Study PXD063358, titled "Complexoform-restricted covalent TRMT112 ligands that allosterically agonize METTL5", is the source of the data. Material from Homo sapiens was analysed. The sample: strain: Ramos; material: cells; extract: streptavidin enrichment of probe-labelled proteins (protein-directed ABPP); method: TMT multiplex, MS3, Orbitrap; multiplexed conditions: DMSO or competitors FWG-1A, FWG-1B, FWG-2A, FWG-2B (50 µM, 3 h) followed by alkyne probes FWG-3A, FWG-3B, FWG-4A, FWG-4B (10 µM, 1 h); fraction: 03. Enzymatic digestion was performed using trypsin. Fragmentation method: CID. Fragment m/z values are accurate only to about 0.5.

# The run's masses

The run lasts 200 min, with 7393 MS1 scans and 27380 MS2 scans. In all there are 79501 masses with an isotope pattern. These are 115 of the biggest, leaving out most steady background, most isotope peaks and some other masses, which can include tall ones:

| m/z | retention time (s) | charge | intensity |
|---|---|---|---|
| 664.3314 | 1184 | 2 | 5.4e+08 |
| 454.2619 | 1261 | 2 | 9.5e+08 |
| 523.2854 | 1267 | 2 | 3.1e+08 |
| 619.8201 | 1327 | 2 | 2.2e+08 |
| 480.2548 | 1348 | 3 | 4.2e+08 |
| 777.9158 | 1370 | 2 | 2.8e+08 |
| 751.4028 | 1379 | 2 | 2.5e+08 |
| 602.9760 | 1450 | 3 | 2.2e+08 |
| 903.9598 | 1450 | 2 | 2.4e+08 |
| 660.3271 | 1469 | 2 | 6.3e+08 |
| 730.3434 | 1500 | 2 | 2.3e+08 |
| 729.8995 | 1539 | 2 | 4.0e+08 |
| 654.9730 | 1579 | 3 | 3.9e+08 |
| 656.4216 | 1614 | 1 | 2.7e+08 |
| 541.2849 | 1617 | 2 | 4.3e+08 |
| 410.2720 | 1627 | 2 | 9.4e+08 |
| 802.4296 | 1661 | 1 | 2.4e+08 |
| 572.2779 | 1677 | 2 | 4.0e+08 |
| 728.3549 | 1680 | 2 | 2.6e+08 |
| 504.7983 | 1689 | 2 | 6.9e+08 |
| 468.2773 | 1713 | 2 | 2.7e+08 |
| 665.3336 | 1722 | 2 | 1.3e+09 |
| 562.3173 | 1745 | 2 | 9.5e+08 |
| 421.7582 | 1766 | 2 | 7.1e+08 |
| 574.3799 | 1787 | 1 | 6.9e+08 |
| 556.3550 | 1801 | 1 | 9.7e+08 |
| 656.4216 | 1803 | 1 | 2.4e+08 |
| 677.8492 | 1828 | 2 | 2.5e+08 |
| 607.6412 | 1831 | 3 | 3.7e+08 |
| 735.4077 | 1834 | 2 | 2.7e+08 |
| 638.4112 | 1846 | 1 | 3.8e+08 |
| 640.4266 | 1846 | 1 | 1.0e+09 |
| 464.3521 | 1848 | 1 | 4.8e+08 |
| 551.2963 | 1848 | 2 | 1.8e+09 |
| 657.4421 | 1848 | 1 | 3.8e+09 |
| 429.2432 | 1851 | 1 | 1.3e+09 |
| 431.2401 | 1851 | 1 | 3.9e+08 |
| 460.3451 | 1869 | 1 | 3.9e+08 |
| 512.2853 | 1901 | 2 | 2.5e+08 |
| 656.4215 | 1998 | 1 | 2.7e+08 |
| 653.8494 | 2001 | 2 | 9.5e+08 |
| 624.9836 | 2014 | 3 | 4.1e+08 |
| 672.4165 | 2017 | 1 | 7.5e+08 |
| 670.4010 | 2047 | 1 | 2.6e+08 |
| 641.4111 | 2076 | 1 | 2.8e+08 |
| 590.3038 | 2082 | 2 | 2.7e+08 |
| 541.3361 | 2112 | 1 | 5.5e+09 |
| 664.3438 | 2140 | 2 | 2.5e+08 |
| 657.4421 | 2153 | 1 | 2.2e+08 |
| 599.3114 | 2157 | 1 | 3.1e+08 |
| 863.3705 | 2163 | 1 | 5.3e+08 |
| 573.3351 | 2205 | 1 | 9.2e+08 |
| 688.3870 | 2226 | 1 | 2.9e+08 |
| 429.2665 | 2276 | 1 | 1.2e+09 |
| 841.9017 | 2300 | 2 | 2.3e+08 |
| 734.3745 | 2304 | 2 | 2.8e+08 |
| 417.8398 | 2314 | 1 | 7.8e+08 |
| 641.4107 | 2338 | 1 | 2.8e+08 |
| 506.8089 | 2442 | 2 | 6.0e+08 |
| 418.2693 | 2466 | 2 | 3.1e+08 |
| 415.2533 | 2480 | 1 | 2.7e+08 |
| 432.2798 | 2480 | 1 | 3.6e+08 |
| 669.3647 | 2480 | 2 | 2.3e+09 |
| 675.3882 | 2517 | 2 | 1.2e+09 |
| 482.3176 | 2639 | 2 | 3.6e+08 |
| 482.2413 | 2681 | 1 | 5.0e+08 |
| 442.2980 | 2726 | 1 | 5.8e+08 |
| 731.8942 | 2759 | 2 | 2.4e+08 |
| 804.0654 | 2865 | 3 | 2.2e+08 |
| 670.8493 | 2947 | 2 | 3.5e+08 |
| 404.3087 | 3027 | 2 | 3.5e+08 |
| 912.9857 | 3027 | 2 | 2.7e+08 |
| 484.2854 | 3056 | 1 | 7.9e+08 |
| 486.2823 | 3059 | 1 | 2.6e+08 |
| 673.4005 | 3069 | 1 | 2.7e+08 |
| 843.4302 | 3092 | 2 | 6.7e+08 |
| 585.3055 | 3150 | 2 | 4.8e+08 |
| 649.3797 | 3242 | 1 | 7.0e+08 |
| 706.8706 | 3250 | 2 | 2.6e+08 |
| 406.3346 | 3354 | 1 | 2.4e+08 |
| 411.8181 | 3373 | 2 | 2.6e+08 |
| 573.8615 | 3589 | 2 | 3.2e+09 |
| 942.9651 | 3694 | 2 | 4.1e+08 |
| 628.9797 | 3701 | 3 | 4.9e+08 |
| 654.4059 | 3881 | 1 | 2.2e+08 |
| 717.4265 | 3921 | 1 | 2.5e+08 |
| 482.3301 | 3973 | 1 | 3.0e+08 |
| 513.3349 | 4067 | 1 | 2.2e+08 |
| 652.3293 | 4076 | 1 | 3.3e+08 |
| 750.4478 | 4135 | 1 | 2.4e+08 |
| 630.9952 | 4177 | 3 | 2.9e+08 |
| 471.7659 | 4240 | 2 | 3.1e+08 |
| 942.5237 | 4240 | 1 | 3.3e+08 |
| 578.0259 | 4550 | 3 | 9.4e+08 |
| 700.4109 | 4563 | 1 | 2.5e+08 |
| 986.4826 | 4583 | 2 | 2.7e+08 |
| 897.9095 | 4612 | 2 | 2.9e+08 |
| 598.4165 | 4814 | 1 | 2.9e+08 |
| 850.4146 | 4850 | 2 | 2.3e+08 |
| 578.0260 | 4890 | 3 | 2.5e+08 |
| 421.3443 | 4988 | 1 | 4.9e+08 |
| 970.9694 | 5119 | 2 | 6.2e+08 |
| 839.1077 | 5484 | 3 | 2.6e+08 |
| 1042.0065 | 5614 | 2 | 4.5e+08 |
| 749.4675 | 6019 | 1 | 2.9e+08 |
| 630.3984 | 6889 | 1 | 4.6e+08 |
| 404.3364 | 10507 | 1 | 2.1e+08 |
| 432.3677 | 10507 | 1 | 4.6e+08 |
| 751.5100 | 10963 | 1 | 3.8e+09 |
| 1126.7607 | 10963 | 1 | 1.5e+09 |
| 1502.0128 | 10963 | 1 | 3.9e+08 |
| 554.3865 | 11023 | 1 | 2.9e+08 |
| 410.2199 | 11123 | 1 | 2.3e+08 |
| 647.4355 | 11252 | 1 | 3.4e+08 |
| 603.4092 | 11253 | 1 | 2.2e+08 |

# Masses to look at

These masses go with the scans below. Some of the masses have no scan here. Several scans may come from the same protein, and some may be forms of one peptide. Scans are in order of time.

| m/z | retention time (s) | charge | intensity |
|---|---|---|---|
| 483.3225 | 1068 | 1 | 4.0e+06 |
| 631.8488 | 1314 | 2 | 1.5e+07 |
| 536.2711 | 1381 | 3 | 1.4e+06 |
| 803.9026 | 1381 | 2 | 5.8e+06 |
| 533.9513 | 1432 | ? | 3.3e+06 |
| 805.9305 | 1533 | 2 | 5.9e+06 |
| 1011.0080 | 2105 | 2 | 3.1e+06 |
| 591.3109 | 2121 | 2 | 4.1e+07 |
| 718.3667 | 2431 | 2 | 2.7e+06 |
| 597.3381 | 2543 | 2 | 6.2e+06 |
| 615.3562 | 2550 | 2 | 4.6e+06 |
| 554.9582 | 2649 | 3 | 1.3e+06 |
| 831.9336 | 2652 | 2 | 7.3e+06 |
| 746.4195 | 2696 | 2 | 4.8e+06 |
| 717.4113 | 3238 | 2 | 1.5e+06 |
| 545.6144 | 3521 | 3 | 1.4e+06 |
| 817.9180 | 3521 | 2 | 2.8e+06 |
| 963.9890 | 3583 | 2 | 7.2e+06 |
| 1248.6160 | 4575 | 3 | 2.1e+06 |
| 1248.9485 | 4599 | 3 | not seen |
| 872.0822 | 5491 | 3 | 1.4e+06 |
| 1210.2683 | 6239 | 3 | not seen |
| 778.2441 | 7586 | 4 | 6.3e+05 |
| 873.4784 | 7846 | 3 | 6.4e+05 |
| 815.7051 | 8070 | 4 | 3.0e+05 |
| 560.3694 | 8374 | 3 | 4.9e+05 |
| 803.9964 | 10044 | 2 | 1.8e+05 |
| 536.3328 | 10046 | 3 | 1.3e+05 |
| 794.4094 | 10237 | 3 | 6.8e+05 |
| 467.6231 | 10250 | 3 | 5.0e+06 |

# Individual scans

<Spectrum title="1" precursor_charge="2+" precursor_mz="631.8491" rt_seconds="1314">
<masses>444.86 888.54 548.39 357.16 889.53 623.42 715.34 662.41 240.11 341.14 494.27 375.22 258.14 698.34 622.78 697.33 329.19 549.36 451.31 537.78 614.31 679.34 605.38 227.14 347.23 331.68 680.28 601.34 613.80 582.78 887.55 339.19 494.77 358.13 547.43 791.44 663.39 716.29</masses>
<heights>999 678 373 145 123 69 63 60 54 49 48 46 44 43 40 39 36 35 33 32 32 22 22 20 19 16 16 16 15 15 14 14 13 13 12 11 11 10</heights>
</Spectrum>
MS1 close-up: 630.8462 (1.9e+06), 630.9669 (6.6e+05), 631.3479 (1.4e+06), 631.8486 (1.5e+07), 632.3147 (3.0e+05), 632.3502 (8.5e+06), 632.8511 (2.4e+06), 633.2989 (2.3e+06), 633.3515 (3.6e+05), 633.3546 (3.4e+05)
Potential peptides:
#1 STSVPENPK[+304.2071] (99%)
Source protein: Glucocorticoid receptor (NR3C1, P04150)
Assigned peaks: b3-H2O at 258.14, b4-H2O at 357.16, b4-H2O isotope at 358.13, b4 at 375.22, y5^2 at 444.86, y1 at 451.31, y6^2 at 494.27, y7^2 at 537.78, y2 at 548.39, y2 isotope at 549.36, b6 at 601.34, precursor-H2O^2 at 622.78, y3 at 662.41, y3 isotope at 663.39, b7-H2O at 697.33, b7-NH3 at 698.34, b7 at 715.34, b7 isotope at 716.29, y5 at 888.54, y5 isotope at 889.53

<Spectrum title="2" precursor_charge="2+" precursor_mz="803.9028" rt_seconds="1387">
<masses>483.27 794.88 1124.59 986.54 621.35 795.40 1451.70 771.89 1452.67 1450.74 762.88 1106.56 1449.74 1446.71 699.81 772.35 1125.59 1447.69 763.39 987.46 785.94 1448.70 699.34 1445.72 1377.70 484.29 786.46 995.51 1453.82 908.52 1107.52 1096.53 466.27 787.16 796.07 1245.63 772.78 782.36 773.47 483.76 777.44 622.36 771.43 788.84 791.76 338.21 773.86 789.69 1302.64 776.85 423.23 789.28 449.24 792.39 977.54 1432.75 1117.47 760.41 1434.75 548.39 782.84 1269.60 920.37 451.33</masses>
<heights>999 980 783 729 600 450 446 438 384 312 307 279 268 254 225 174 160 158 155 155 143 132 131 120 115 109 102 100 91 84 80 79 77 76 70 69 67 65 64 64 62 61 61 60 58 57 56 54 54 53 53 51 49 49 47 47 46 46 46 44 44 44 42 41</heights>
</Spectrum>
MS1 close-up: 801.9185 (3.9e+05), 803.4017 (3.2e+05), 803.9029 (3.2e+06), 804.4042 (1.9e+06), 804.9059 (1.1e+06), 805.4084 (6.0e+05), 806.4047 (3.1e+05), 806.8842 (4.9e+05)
Potential peptides:
#1 [+304.2071]-GGSDSSLSEPGPGR (99%)
Source protein: Nesprin-1 (SYNE1, Q8NF91)
Assigned peaks: y5-NH3 at 466.27, y5 at 483.27, b4 at 621.35, b4 isotope at 622.36, y7 at 699.34, b6-H2O at 777.44, precursor-H2O^2 at 794.88, b7 at 908.52, b8-H2O at 977.54, y10 at 986.54, y10 isotope at 987.46, b8 at 995.51, a9 at 1096.53, b9-H2O at 1106.56, b9-H2O isotope at 1107.52, b9 at 1124.59, b9 isotope at 1125.59, y13 at 1245.63, b13 at 1432.75

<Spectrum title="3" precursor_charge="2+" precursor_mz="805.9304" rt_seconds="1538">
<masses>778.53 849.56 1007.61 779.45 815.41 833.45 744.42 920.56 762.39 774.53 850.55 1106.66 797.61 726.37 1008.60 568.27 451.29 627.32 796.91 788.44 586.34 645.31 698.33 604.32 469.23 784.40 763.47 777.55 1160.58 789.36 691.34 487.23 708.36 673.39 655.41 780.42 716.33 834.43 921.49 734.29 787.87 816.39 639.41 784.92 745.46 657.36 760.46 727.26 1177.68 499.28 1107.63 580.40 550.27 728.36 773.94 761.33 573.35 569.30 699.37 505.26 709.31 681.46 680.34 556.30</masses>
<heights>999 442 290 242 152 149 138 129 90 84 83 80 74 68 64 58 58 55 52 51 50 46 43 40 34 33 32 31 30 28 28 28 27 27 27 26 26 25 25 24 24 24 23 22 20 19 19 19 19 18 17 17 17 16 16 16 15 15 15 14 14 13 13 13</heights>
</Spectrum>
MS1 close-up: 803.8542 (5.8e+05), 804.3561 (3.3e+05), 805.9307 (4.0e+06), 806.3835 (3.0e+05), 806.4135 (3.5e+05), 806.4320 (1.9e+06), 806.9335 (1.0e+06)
Potential peptides:
#1 SSASTAVSAAPTEK[+304.2071] (99%)
Source protein: Glucocorticoid receptor (NR3C1, P04150)
Assigned peaks: y1 at 451.29, b6-H2O at 487.23, y2 at 580.40, b7-H2O at 586.34, b7 at 604.32, b8-H2O at 673.39, y3 at 681.46, b8 at 691.34, b9-H2O at 744.42, b9-H2O isotope at 745.46, b9 at 762.39, b9 isotope at 763.47, y4 at 778.53, y4 isotope at 779.45, precursor-H2O^2 at 796.91, b10-H2O at 815.41, b10-H2O isotope at 816.39, b10 at 833.45, b10 isotope at 834.43, y5 at 849.56, y5 isotope at 850.55, y6 at 920.56, y6 isotope at 921.49, y7 at 1007.61, y7 isotope at 1008.60, y8 at 1106.66, y8 isotope at 1107.63, b13 at 1160.58

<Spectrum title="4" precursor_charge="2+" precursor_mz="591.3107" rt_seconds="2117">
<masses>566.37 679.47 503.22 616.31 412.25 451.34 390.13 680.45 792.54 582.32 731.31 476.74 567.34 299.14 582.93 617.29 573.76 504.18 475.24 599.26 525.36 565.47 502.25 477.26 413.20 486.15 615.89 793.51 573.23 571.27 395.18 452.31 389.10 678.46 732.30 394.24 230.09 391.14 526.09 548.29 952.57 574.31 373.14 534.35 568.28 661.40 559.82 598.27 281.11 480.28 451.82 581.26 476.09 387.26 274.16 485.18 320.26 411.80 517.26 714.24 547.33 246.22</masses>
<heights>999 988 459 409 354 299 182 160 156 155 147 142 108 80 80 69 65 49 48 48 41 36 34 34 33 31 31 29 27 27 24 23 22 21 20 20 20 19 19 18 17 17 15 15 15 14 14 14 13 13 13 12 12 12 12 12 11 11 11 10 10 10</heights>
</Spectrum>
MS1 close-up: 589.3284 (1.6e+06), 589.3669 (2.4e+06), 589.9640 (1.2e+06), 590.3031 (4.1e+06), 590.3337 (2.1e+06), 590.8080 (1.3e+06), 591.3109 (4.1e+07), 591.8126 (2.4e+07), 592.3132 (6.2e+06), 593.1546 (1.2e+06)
Potential peptides:
#1 NDC[+57.0215]IIDK[+304.2071] (99%)
Source protein: Glucocorticoid receptor (NR3C1, P04150) (or a close relative)
Assigned peaks: b3 at 390.13, b3 isotope at 391.14, y1 at 451.34, a4 at 475.24, y5^2 at 476.74, b4-NH3 at 486.15, b4 at 503.22, b4 isotope at 504.18, y6-H2O^2 at 525.36, y2 at 566.37, y2 isotope at 567.34, precursor-H2O^2 at 582.32, b5-NH3 at 599.26, b5 at 616.31, b5 isotope at 617.29, y3 at 679.47, y3 isotope at 680.45, b6 at 731.31, b6 isotope at 732.30, y4 at 792.54, y4 isotope at 793.51

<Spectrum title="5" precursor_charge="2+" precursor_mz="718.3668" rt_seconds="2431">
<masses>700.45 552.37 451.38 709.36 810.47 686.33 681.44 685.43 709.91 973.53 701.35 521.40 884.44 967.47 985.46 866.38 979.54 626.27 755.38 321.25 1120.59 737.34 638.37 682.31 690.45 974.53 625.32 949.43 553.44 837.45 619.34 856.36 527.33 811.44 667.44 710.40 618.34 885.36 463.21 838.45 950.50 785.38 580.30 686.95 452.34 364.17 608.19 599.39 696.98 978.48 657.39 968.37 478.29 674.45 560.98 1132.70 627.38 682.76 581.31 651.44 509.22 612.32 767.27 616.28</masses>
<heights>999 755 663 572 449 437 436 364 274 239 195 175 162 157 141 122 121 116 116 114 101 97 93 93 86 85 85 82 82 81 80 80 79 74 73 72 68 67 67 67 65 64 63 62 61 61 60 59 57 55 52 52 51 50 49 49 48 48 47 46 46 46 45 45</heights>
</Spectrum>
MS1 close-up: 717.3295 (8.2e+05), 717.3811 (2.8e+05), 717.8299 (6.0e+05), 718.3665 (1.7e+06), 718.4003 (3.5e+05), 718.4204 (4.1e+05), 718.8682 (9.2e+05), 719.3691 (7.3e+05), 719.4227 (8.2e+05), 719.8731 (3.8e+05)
Potential peptides:
#1 VSEFYEETK[+304.2071] (99%)
Source protein: Probable bifunctional dTTP/UTP pyrophosphatase/methyltransferase protein (ASMTL, O95671)
Assigned peaks: y1 at 451.38, y1 isotope at 452.34, b4 at 463.21, y2 at 552.37, y2 isotope at 553.44, y6^2 at 560.98, y7^2 at 625.32, b5 at 626.27, b5 isotope at 627.38, y3 at 681.44, y3 isotope at 682.31, precursor-H2O^2 at 709.36, b6-H2O at 737.34, b6 at 755.38, y4 at 810.47, y4 isotope at 811.44, a7 at 856.36, b7-H2O at 866.38, b7 at 884.44, b7 isotope at 885.36, b8-H2O at 967.47, b8-H2O isotope at 968.37, y5 at 973.53, y5 isotope at 974.53, b8 at 985.46, y6 at 1120.59

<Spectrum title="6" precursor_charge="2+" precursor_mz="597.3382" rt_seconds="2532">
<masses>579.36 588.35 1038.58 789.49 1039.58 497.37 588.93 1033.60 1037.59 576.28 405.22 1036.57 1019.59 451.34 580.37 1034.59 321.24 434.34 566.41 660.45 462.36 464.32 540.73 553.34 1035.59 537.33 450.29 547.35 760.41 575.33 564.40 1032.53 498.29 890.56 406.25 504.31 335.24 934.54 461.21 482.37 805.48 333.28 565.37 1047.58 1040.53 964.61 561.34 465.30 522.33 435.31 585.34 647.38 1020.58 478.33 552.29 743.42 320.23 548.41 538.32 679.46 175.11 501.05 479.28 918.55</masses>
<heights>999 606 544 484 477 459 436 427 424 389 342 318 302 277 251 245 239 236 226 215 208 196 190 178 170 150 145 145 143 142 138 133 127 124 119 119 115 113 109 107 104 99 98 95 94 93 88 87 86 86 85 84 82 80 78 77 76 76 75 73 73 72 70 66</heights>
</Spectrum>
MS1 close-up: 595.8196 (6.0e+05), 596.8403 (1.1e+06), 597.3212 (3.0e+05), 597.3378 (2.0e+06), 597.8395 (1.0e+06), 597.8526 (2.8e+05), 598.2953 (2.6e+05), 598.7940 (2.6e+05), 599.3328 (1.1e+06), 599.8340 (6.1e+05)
Potential peptides:
#1 [+304.2071]-ELLETER (50%)
#2 [+304.2071]-EILETER (50%)
Mass alone cannot separate the I and L versions.
Source protein: Pleckstrin homology domain-containing family G member 1 (PLEKHG1, Q9ULL1) (or a close relative)
Assigned peaks for the first candidate: y1 at 175.11, y3 at 405.22, b1 at 434.34, b1 isotope at 435.31, b2 at 547.35, precursor-H2O^2 at 588.35, y5 at 647.38, b3 at 660.45, y6-NH3 at 743.42, y6 at 760.41, b4 at 789.49, b5 at 890.56, b6 at 1019.59, b6 isotope at 1020.58

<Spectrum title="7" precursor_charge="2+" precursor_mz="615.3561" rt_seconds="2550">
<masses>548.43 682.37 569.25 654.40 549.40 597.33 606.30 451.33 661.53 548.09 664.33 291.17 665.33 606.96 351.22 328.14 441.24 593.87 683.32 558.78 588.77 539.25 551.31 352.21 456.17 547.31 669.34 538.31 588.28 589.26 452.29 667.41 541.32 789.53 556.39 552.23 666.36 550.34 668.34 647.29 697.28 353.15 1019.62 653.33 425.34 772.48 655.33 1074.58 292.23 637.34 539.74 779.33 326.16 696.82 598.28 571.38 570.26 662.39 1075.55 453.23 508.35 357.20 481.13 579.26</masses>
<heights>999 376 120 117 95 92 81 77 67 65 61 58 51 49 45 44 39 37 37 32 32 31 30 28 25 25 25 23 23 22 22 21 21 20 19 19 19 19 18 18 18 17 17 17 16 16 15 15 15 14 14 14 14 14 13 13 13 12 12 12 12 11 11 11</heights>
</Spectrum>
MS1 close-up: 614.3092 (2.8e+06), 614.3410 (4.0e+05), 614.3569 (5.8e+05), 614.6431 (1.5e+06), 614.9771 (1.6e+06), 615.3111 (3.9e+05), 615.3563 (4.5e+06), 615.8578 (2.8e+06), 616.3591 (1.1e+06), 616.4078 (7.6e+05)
Potential peptides:
#1 LPDDQIPK[+304.2071] (99%)
Source protein: ATP-dependent 6-phosphofructokinase, platelet type (PFKP, Q01813)
Assigned peaks: b4 at 441.24, y1 at 451.33, y1 isotope at 452.29, a5 at 541.32, y2 at 548.43, y2 isotope at 549.40, b5-H2O at 551.31, y7^2 at 558.78, b5 at 569.25, b5 isotope at 570.26, precursor-H2O^2 at 606.30, a6 at 654.40, y3 at 661.53, y3 isotope at 662.39, b6-H2O at 664.33, b6 at 682.37, b6 isotope at 683.32, y4 at 789.53

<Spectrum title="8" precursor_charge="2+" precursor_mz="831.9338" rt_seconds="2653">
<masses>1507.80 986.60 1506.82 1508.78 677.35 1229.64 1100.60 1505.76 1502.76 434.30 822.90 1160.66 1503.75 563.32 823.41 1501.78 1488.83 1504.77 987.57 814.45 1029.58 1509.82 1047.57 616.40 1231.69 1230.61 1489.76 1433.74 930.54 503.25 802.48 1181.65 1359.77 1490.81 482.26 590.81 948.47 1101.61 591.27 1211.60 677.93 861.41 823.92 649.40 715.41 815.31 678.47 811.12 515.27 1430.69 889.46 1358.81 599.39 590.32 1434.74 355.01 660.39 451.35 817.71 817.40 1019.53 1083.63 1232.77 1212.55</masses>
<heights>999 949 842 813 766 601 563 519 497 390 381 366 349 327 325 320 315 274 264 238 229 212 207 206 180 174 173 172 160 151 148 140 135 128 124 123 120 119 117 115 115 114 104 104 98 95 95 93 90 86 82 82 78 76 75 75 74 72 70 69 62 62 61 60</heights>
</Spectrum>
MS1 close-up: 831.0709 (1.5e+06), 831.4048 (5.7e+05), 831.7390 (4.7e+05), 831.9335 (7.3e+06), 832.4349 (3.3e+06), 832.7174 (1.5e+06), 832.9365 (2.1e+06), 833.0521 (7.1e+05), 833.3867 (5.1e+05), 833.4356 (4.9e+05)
Potential peptides:
#1 [+304.2071]-EENPSSVLAQER (99%)
Source protein: Glucocorticoid receptor (NR3C1, P04150)
Assigned peaks: b1 at 434.30, y4 at 503.25, b2 at 563.32, y5-NH3 at 599.39, y5 at 616.40, a3 at 649.40, b3-NH3 at 660.39, b3 at 677.35, y6 at 715.41, y7 at 802.48, precursor-H2O^2 at 822.90, b5 at 861.41, y8 at 889.46, b6-H2O at 930.54, b6 at 948.47, y9 at 986.60, y9 isotope at 987.57, a7 at 1019.53, b7-H2O at 1029.58, b7 at 1047.57, y10-NH3 at 1083.63, y10 at 1100.60, y10 isotope at 1101.61, b8 at 1160.66, y11-H2O at 1211.60, y11 at 1229.64, y11 isotope at 1230.61, b9 at 1231.69, b9 isotope at 1232.77, b10 at 1359.77, b11 at 1488.83, b11 isotope at 1489.76

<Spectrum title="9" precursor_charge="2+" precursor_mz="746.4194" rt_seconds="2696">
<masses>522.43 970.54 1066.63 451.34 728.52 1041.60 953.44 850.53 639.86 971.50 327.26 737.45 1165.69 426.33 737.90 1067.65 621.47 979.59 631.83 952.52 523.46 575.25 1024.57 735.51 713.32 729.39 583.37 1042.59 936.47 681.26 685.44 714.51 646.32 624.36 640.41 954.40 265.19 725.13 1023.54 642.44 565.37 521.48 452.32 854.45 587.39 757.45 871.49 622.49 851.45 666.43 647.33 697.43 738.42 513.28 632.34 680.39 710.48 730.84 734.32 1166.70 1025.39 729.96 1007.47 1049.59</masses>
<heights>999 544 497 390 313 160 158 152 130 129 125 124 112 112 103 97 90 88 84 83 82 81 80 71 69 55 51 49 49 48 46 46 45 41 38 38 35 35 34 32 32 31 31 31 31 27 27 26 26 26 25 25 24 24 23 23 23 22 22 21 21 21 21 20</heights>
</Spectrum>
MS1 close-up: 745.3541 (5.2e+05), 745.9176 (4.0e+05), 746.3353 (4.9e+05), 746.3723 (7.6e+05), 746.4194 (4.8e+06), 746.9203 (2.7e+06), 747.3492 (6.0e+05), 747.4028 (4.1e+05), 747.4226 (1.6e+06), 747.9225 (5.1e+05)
Potential peptides:
#1 NVLVSEDNVAK[+304.2071] (99%)
Source protein: Tyrosine-protein kinase CSK (CSK, P41240)
Assigned peaks: b3 at 327.26, b4 at 426.33, y1 at 451.34, y1 isotope at 452.32, b5 at 513.28, y2 at 522.43, y2 isotope at 523.46, y8^2 at 583.37, y3 at 621.47, y3 isotope at 622.49, b6-H2O at 624.36, y9^2 at 639.86, b6 at 642.44, y4 at 735.51, precursor-H2O^2 at 737.45, b7 at 757.45, y5 at 850.53, y5 isotope at 851.45, b8-NH3 at 854.45, b8 at 871.49, b9-H2O at 952.52, b9-NH3 at 953.44, b9-NH3 isotope at 954.40, b9 at 970.54, b9 isotope at 971.50, y6 at 979.59, b10-H2O at 1023.54, b10-NH3 at 1024.57, b10-NH3 isotope at 1025.39, b10 at 1041.60, b10 isotope at 1042.59, y7-NH3 at 1049.59, y7 at 1066.63, y7 isotope at 1067.65, y8 at 1165.69, y8 isotope at 1166.70

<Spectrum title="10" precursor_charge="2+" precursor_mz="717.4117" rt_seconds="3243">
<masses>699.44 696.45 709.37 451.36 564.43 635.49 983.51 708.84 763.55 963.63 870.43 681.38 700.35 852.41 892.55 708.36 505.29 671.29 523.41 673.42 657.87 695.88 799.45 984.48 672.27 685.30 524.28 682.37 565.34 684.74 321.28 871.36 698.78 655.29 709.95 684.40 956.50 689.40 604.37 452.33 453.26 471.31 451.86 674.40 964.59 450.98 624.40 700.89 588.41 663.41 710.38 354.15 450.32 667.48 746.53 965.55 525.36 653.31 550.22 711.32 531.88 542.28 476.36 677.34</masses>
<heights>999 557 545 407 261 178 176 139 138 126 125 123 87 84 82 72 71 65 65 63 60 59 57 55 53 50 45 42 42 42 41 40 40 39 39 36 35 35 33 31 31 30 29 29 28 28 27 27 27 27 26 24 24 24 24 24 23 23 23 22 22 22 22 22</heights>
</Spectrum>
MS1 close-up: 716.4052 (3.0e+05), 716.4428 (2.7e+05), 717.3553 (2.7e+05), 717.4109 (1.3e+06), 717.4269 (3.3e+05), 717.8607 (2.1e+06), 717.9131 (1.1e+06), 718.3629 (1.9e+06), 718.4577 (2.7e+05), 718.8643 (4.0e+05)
Potential peptides:
#1 EELVAEQALK[+304.2071] (50%)
#2 EELVAEQAIK[+304.2071] (50%)
Mass alone cannot separate the I and L versions.
Source protein: eIF5-mimic protein 1 (BZW2, Q9Y6E2) (or a close relative)
Assigned peaks for the first candidate: b3-H2O at 354.15, y1 at 451.36, b4 at 471.31, b5 at 542.28, y2 at 564.43, y2 isotope at 565.34, y3 at 635.49, b6-H2O at 653.31, b6 at 671.29, precursor-NH3^2 at 709.37, y4-NH3 at 746.53, y4 at 763.55, b7 at 799.45, b8-H2O at 852.41, b8 at 870.43, b8 isotope at 871.36, y5 at 892.55, y6 at 963.63, y6 isotope at 964.59, b9 at 983.51, b9 isotope at 984.48

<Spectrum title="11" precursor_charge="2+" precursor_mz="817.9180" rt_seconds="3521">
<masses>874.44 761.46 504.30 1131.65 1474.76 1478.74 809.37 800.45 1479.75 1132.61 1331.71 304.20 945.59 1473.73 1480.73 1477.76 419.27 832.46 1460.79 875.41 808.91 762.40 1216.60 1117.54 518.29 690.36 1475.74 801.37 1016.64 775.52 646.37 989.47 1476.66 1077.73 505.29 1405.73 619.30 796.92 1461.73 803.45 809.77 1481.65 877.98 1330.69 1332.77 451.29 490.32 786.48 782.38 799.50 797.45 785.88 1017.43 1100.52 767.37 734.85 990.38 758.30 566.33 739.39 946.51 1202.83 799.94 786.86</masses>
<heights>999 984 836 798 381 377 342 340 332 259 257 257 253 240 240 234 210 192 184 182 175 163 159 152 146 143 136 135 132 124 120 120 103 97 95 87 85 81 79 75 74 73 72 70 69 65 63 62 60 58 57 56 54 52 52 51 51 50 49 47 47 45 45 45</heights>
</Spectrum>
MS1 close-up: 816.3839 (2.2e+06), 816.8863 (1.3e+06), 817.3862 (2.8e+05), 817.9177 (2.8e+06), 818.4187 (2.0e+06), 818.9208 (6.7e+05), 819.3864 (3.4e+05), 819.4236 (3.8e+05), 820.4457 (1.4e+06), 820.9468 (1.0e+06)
Potential peptides:
#1 [+304.2071]-NVQDAIADAEQ[+0.9840]R (99%)
Source protein: Keratin, type II cytoskeletal 2 epidermal (KRT2, P35908) (or a close relative), a common contaminant
Assigned peaks: y2 at 304.20, b1 at 419.27, a2 at 490.32, y4 at 504.30, y4 isotope at 505.29, b2 at 518.29, y5 at 619.30, b3 at 646.37, y6 at 690.36, b4 at 761.46, b4 isotope at 762.40, y7-NH3 at 786.48, y7 at 803.45, precursor-H2O^2 at 809.37, b5 at 832.46, y8 at 874.44, y8 isotope at 875.41, b6 at 945.59, b6 isotope at 946.51, y9 at 989.47, y9 isotope at 990.38, b7 at 1016.64, y10-NH3 at 1100.52, y10 at 1117.54, b8 at 1131.65, b8 isotope at 1132.61, b9 at 1202.83, y11 at 1216.60, b10 at 1331.71, b10 isotope at 1332.77, b11 at 1460.79, b11 isotope at 1461.73

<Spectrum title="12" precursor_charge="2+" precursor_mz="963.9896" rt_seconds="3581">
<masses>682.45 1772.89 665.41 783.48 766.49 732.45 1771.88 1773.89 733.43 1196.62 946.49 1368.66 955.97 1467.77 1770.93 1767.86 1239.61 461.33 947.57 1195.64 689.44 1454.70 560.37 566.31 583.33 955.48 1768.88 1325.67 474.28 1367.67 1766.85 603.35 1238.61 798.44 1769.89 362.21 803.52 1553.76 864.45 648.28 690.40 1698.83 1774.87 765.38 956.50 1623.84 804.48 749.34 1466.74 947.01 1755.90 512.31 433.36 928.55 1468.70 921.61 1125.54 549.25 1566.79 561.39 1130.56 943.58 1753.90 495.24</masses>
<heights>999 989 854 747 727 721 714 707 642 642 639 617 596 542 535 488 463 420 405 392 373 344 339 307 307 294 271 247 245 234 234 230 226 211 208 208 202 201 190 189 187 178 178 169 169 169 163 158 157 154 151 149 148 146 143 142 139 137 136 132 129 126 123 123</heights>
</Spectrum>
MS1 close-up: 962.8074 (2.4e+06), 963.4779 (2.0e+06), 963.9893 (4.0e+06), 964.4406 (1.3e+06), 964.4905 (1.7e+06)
Potential peptides:
#1 [+304.2071]-GVVENYNDEEVSIR (99%)
Source protein: Ubiquitin carboxyl-terminal hydrolase 1 (USP1, O94782)
Assigned peaks: b1 at 362.21, a2 at 433.36, b2 at 461.33, y4 at 474.28, b3 at 560.37, b3 isotope at 561.39, y5 at 603.35, b4 at 689.44, b4 isotope at 690.40, y6 at 732.45, y13^2 at 783.48, b5 at 803.52, precursor-NH3^2 at 955.97, b8 at 1195.64, y10 at 1238.61, y11 at 1367.67, y12 at 1466.74

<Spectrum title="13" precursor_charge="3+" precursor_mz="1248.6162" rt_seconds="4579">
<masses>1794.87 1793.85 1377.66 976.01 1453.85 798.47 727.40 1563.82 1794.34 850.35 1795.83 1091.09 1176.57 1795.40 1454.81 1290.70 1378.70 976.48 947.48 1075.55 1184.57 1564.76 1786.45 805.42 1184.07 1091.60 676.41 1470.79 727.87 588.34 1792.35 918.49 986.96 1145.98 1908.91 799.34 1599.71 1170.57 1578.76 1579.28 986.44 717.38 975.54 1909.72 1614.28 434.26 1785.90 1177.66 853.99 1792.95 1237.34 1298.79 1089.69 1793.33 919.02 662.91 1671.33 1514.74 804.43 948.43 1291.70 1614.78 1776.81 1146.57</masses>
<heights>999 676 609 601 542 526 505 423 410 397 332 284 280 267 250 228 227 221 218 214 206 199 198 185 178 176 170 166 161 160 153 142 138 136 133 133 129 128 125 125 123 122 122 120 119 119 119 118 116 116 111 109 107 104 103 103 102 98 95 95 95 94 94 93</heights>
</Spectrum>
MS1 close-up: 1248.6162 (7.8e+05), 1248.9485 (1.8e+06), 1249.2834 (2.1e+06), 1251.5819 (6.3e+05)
Potential peptides:
#1 [+304.2071]-EIEESK[+304.2071]EPGVEDTEWSNTQTEEAIQTR (99%)
Source protein: Serine/threonine-protein kinase VRK1 (VRK1, Q99986)
Assigned peaks: b1 at 434.26, y5 at 588.34, b6^2 at 662.91, b3 at 676.41, y6 at 717.38, b7^2 at 727.40, b9^2 at 804.43, b4 at 805.42, b10^2 at 853.99, b11^2 at 918.49, y8 at 947.48, y8 isotope at 948.43, b12^2 at 976.01, y9 at 1075.55, b14^2 at 1091.09, y20^2 at 1145.98, y10 at 1176.57, y10 isotope at 1177.66, b15^2 at 1184.57, y11 at 1290.70, y11 isotope at 1291.70, y12 at 1377.66, y12 isotope at 1378.70, b7 at 1453.85, b7 isotope at 1454.81, y13 at 1563.82, y13 isotope at 1564.76, b22^2 at 1578.76, y25^2 at 1599.71, b23^2 at 1614.28, y15 at 1793.85, y16 at 1908.91, y16 isotope at 1909.72

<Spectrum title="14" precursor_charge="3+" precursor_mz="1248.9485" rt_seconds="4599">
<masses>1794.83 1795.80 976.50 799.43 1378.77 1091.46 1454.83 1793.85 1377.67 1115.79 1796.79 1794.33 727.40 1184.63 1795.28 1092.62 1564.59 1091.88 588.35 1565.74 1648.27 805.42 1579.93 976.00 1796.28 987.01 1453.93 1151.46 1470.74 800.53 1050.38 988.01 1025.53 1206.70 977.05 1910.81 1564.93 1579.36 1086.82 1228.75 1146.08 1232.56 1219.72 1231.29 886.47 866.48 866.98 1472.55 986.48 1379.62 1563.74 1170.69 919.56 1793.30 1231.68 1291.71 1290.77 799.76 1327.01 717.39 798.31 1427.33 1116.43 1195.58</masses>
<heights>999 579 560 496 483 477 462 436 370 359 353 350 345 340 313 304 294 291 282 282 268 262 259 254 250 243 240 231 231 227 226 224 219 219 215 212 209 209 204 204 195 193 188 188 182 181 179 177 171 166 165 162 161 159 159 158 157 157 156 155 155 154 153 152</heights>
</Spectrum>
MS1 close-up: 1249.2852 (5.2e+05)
Potential peptides:
#1 [+304.2071]-EIEESK[+304.2071]EPGVEDTEWSNTQTEEAIQTR at M+1 (40%)
Source protein: Serine/threonine-protein kinase VRK1 (VRK1, Q99986), if the peptide is right
Assigned peaks: y5 at 588.35, y6 at 717.39, b7^2 at 727.40, b4 at 805.42, b12^2 at 976.50, b14^2 at 1091.46, y20^2 at 1146.08, y11 at 1290.77, y11 isotope at 1291.71, y12 at 1377.67, b7 at 1453.93, y13 at 1563.74, a9 at 1579.93, y15 at 1793.85

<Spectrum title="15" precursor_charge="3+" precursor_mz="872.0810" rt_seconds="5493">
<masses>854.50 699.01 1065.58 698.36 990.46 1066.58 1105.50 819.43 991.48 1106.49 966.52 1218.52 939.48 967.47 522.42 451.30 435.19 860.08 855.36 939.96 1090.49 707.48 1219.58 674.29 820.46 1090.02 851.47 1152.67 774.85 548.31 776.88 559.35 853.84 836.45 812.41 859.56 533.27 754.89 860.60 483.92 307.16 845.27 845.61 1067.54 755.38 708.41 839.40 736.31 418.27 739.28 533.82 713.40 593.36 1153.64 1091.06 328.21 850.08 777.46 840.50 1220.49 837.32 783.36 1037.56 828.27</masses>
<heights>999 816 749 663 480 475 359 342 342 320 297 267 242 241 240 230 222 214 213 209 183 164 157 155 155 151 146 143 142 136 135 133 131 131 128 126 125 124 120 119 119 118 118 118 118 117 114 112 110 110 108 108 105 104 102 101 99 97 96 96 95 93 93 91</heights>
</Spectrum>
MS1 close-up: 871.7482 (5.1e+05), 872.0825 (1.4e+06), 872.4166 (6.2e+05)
Potential peptides: no reliable match

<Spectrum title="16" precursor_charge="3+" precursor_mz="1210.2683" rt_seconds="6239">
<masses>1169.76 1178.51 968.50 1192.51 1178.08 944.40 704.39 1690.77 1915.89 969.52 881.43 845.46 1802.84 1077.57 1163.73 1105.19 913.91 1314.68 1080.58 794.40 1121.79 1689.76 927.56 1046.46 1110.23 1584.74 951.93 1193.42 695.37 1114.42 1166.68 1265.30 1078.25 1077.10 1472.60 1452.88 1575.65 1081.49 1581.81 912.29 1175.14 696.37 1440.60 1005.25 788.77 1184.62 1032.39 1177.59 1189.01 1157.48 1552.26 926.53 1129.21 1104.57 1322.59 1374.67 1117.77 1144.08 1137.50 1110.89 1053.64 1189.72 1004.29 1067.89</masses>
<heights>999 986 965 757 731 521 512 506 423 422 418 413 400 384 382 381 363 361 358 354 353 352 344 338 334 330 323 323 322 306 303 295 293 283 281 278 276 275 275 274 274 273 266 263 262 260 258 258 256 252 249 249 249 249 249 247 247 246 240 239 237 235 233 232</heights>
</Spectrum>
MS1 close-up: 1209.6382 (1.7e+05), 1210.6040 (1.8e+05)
Potential peptides:
#1 [+304.2071]-SQALGNQNSENEILLEGDDDTLSSVDEK[+304.2071] (90%)
Source protein: Lipopolysaccharide-responsive and beige-like anchor protein (LRBA, P50851)
Assigned peaks: y3 at 695.37, b4 at 704.39, y4 at 794.40, y5 at 881.43, y14^2 at 913.91, y6 at 968.50, y6 isotope at 969.52, b19-H2O^2 at 1157.48, b19^2 at 1166.68, b22-H2O^2 or b22-NH3^2 at 1322.59, b23^2 at 1374.67, y12 at 1584.74, b13 at 1689.76, b14 at 1802.84, b15 at 1915.89

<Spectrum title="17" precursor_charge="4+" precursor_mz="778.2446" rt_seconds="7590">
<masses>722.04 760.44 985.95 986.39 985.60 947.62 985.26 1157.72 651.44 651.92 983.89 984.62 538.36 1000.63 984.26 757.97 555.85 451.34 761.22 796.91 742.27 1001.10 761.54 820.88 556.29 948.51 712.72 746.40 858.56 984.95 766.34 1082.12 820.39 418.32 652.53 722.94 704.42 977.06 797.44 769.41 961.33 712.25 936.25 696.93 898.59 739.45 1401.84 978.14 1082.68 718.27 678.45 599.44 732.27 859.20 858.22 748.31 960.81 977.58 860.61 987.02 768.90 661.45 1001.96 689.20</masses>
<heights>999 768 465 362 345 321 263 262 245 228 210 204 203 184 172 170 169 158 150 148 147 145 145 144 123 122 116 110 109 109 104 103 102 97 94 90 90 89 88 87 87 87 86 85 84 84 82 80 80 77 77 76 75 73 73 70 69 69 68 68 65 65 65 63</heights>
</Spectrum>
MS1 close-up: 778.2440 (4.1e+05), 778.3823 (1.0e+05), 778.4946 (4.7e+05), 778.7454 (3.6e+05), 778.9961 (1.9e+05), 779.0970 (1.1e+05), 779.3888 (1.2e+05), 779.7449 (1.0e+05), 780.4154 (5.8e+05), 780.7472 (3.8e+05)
Potential peptides:
#1 [+304.2071]-IFIK[+304.2071]PNAQK[+304.2071]PLPQALSK[+304.2071] (99%)
Source protein: Exosome complex component 10 (EXOSC10, Q01780)
Assigned peaks: b1 at 418.32, y1 at 451.34, y2 at 538.36, b4^2 at 555.85, y3 at 651.44, b3 at 678.45, b7^2 at 696.93, b11^3 at 722.04, b15^3 at 858.56, y6 at 947.62, y6 isotope at 948.51, b9^2 at 977.06, y13^2 at 1000.63, b11^2 at 1082.12, y8 at 1157.72

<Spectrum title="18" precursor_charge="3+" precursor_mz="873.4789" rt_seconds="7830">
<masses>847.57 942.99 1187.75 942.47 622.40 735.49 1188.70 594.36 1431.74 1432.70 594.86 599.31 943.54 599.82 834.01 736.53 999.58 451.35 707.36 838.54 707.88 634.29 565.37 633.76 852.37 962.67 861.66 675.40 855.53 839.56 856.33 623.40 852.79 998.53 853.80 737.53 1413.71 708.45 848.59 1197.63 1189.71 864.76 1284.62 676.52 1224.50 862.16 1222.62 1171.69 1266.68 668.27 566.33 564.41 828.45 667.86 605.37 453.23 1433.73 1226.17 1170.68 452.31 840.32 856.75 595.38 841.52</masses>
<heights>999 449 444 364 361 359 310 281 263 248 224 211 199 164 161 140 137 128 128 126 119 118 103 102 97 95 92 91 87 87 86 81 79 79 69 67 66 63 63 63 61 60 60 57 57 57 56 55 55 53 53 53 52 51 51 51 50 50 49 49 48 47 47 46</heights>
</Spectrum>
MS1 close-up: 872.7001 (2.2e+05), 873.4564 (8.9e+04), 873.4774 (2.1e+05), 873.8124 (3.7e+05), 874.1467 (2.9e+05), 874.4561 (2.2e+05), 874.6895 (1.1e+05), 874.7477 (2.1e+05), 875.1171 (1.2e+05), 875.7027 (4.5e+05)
Potential peptides:
#1 [+304.2071]-LGTVYC[+57.0215]QASFPGANIIGNK[+304.2071] (99%)
Source protein: Glucocorticoid receptor (NR3C1, P04150)
Assigned peaks: y1 at 451.35, y1 isotope at 452.31, y2 at 565.37, y9^2 at 594.36, b8^2 at 599.31, y3-NH3 at 605.37, y3 at 622.40, y3 isotope at 623.40, b9-H2O^2 at 633.76, y10^2 at 667.86, b4 at 675.40, b10-H2O^2 at 707.36, y4 at 735.49, y4 isotope at 736.53, b5 at 838.54, b5 isotope at 839.56, b15^2 at 942.47, y6 at 962.67, b6 at 998.53, y9-NH3 at 1170.68, y9 at 1187.75, y9 isotope at 1188.70, b8 at 1197.63, b9-H2O at 1266.68, b9 at 1284.62, b10-H2O at 1413.71, b10 at 1431.74, b10 isotope at 1432.70

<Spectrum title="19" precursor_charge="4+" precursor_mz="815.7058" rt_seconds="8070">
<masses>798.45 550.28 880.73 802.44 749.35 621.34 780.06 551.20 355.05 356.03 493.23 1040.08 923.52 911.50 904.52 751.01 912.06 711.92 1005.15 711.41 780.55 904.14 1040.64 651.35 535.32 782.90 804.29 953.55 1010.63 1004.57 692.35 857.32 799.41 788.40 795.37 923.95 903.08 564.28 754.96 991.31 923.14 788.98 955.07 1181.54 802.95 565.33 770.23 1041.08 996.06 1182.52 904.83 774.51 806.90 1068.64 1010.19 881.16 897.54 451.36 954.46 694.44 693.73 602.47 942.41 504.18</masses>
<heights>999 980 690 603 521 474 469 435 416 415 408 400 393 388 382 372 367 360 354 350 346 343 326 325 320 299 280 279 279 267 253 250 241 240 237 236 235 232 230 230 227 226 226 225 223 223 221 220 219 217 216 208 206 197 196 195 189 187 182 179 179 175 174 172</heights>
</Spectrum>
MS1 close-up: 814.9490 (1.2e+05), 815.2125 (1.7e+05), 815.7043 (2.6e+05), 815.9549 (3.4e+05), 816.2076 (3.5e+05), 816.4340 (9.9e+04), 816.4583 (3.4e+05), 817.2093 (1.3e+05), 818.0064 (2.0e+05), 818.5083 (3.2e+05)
Potential peptides:
#1 [+304.2071]-SLVGLGGTK[+304.2071]SISISVAGGGGGFGAAGGFGGR (99%)
Source protein: Keratin, type II cytoskeletal 2 epidermal (KRT2, P35908) (or a close relative), a common contaminant
Assigned peaks: y5 at 493.23, y6 at 550.28, y6 isotope at 551.20, y7 at 621.34, y8 at 692.35, y9 at 749.35, b10^2 at 754.96, b5 at 774.51, y11 at 953.55, y11 isotope at 954.46, b14^2 at 955.07, b15^2 at 1004.57, y12 at 1010.63, b16^2 at 1040.08, b17^2 at 1068.64, y15 at 1181.54

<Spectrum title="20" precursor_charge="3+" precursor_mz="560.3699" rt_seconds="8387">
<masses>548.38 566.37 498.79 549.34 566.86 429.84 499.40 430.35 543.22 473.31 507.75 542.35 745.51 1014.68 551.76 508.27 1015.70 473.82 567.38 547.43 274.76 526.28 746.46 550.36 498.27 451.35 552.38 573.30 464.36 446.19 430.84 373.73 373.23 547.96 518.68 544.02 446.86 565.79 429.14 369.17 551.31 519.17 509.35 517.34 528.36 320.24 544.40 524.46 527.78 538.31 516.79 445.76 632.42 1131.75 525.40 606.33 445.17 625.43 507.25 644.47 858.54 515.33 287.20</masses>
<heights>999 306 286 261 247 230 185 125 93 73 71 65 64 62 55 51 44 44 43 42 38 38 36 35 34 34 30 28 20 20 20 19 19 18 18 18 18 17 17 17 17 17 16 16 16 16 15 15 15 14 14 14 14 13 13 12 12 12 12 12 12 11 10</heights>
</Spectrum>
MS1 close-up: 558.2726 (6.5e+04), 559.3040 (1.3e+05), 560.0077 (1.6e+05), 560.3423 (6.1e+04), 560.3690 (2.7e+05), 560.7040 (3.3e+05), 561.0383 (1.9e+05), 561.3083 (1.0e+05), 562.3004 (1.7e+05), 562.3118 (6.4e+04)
Potential peptides:
#1 [+304.2071]-TLLLLSSVPK[+304.2071] (99%)
Source protein: Glucocorticoid receptor (NR3C1, P04150)
Assigned peaks: y2^2 at 274.76, b5^2 at 429.84, y1 at 451.35, b6-H2O^2 at 464.36, b6^2 at 473.31, b7-H2O^2 at 507.75, y2 at 548.38, y2 isotope at 549.34, b8^2 at 566.37, b4 at 745.51, b4 isotope at 746.46, b7-H2O at 1014.68, b7-H2O isotope at 1015.70

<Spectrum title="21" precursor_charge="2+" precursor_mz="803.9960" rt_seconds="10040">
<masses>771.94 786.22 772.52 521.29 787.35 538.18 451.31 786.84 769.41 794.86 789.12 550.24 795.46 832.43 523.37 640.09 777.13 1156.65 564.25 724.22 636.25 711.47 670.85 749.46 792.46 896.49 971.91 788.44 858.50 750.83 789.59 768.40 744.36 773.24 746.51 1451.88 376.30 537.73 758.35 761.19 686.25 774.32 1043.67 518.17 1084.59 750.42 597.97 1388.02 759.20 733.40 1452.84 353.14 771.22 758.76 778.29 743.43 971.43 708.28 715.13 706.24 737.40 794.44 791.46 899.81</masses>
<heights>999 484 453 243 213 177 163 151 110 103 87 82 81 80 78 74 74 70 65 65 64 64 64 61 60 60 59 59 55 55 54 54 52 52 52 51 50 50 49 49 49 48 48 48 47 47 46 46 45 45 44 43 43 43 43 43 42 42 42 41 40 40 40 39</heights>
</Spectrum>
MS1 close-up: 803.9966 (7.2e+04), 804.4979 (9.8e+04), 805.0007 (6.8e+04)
Potential peptides:
#1 [+304.2071]-AFLLM[+15.9949]FIK[+304.2071] (90%)
Source protein: Lipopolysaccharide-responsive and beige-like anchor protein (LRBA, P50851)
Assigned peaks: b1 at 376.30, y1 at 451.31, b2 at 523.37, y2 at 564.25, b3 at 636.25, y3 at 711.47, b4 at 749.46, precursor-H2O^2 at 794.86, y4 at 858.50, b5 at 896.49, b6 at 1043.67, y6 at 1084.59, b7 at 1156.65

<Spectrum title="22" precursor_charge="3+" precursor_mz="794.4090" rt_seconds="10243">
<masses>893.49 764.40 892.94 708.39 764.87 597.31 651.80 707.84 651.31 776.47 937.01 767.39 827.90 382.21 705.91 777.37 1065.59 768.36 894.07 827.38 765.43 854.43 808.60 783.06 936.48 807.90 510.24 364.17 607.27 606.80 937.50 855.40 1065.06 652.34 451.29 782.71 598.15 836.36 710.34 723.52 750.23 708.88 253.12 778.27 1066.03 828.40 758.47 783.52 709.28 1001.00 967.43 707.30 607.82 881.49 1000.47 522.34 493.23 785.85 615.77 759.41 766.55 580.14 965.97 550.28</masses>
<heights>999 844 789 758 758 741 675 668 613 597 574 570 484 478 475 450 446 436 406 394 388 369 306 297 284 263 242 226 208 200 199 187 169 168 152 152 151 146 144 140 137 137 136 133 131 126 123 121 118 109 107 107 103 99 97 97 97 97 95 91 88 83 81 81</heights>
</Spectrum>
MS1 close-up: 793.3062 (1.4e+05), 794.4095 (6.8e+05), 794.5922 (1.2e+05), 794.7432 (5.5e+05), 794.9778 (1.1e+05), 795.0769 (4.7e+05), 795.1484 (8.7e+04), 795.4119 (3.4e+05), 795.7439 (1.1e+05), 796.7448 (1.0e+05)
Potential peptides:
#1 [+304.2071]-M[+15.9949]C[+57.0215]ALYASLALLSGLSQEPH (90%)
Source protein: Gasdermin-D (GSDMD, P57764)
Assigned peaks: y2 at 253.12, y3-H2O at 364.17, y3 at 382.21, y4-NH3 at 493.23, y4 at 510.24, y5 at 597.31, y5 isotope at 598.15, b9^2 at 651.80, b10^2 at 707.84, y6 at 710.34, b11^2 at 764.40, y7 at 767.39, b12^2 at 807.90, y8-H2O or b13^2 at 836.36, y8 at 854.43, y8 isotope at 855.40, b14^2 at 892.94, b15^2 at 936.48, y18^2 at 965.97, y9 at 967.43, b16^2 at 1000.47, b17^2 at 1065.06

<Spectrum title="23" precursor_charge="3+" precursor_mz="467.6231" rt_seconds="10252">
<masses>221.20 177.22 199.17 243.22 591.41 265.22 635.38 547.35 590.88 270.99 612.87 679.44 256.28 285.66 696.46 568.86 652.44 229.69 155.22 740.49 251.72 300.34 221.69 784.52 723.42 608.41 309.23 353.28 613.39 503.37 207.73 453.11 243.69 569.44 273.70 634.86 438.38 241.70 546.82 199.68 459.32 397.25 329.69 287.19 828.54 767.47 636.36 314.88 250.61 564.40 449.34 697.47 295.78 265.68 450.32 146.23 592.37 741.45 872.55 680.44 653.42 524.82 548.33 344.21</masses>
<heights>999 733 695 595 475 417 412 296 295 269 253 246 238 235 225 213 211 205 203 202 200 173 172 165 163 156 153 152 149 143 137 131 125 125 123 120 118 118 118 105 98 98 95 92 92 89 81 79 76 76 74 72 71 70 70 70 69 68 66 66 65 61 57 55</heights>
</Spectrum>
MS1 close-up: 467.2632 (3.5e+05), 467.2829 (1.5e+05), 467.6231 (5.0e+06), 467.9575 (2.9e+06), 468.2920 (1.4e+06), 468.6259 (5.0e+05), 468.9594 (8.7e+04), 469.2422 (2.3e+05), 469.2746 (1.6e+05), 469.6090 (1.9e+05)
Potential peptides: unidentified

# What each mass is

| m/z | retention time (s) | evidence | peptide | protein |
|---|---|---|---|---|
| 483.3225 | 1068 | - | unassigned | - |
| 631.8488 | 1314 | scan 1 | STSVPENPK[+304.2071] | NR3C1 |
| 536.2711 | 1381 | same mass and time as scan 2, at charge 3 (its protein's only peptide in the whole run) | [+304.2071]-GGSDSSLSEPGPGR | SYNE1 (rests on one peptide) |
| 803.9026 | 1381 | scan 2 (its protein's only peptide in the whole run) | [+304.2071]-GGSDSSLSEPGPGR | SYNE1 (rests on one peptide) |
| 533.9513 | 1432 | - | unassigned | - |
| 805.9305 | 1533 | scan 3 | SSASTAVSAAPTEK[+304.2071] | NR3C1 |
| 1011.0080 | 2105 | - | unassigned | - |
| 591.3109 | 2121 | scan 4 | NDC[+57.0215]IIDK[+304.2071] | NR3C1 (or a close relative) |
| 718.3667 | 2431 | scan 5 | VSEFYEETK[+304.2071] | ASMTL |
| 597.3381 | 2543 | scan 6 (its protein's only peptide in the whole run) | [+304.2071]-ELLETER (I or L uncertain) | PLEKHG1 (or a close relative) (rests on one peptide) |
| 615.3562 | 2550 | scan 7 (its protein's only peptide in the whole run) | LPDDQIPK[+304.2071] | PFKP (rests on one peptide) |
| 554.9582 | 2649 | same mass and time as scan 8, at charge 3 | [+304.2071]-EENPSSVLAQER | NR3C1 |
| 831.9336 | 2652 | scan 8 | [+304.2071]-EENPSSVLAQER | NR3C1 |
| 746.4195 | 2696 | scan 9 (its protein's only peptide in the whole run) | NVLVSEDNVAK[+304.2071] | CSK (rests on one peptide) |
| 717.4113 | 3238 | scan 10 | EELVAEQALK[+304.2071] (I or L uncertain) | BZW2 (or a close relative) |
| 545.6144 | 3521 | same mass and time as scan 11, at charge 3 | [+304.2071]-NVQDAIADAEQ[+0.9840]R | KRT2 (or a close relative), a contaminant |
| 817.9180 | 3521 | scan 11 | [+304.2071]-NVQDAIADAEQ[+0.9840]R | KRT2 (or a close relative), a contaminant |
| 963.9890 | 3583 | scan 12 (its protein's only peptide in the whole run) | [+304.2071]-GVVENYNDEEVSIR | USP1 (rests on one peptide) |
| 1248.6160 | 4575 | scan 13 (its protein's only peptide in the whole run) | [+304.2071]-EIEESK[+304.2071]EPGVEDTEWSNTQTEEAIQTR | VRK1 (rests on one peptide) |
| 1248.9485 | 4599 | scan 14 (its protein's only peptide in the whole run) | [+304.2071]-EIEESK[+304.2071]EPGVEDTEWSNTQTEEAIQTR at M+1 (only a guess) | VRK1, if the peptide is right (rests on one peptide) |
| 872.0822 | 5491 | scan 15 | unassigned | - |
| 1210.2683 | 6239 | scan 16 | [+304.2071]-SQALGNQNSENEILLEGDDDTLSSVDEK[+304.2071] | LRBA |
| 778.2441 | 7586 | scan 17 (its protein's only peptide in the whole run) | [+304.2071]-IFIK[+304.2071]PNAQK[+304.2071]PLPQALSK[+304.2071] | EXOSC10 (rests on one peptide) |
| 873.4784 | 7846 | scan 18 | [+304.2071]-LGTVYC[+57.0215]QASFPGANIIGNK[+304.2071] | NR3C1 |
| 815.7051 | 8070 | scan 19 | [+304.2071]-SLVGLGGTK[+304.2071]SISISVAGGGGGFGAAGGFGGR | KRT2 (or a close relative), a contaminant |
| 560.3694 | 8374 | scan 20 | [+304.2071]-TLLLLSSVPK[+304.2071] | NR3C1 |
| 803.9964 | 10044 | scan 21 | [+304.2071]-AFLLM[+15.9949]FIK[+304.2071] | LRBA |
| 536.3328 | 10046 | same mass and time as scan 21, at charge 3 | [+304.2071]-AFLLM[+15.9949]FIK[+304.2071] | LRBA |
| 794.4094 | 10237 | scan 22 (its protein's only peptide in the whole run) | [+304.2071]-M[+15.9949]C[+57.0215]ALYASLALLSGLSQEPH | GSDMD (rests on one peptide) |
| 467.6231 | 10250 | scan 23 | unassigned | - |

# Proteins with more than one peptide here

- Scans 1, 3, 4, 8, 18 and 20: 6 peptides of Glucocorticoid receptor (NR3C1, P04150). These scans cover residues 12-23, 132-154, 297-315, 461-467 and 668-677 of its 777 residues. 1 of the peptides could also come from a close relative.
- Scans 11 and 19: 2 peptides of Keratin, type II cytoskeletal 2 epidermal (KRT2, P35908), a common contaminant. These scans cover residues 62-92 and 419-430 of its 639 residues.
- Scans 16 and 21: 2 peptides of Lipopolysaccharide-responsive and beige-like anchor protein (LRBA, P50851). These scans cover residues 656-663 and 2042-2069 of its 2863 residues.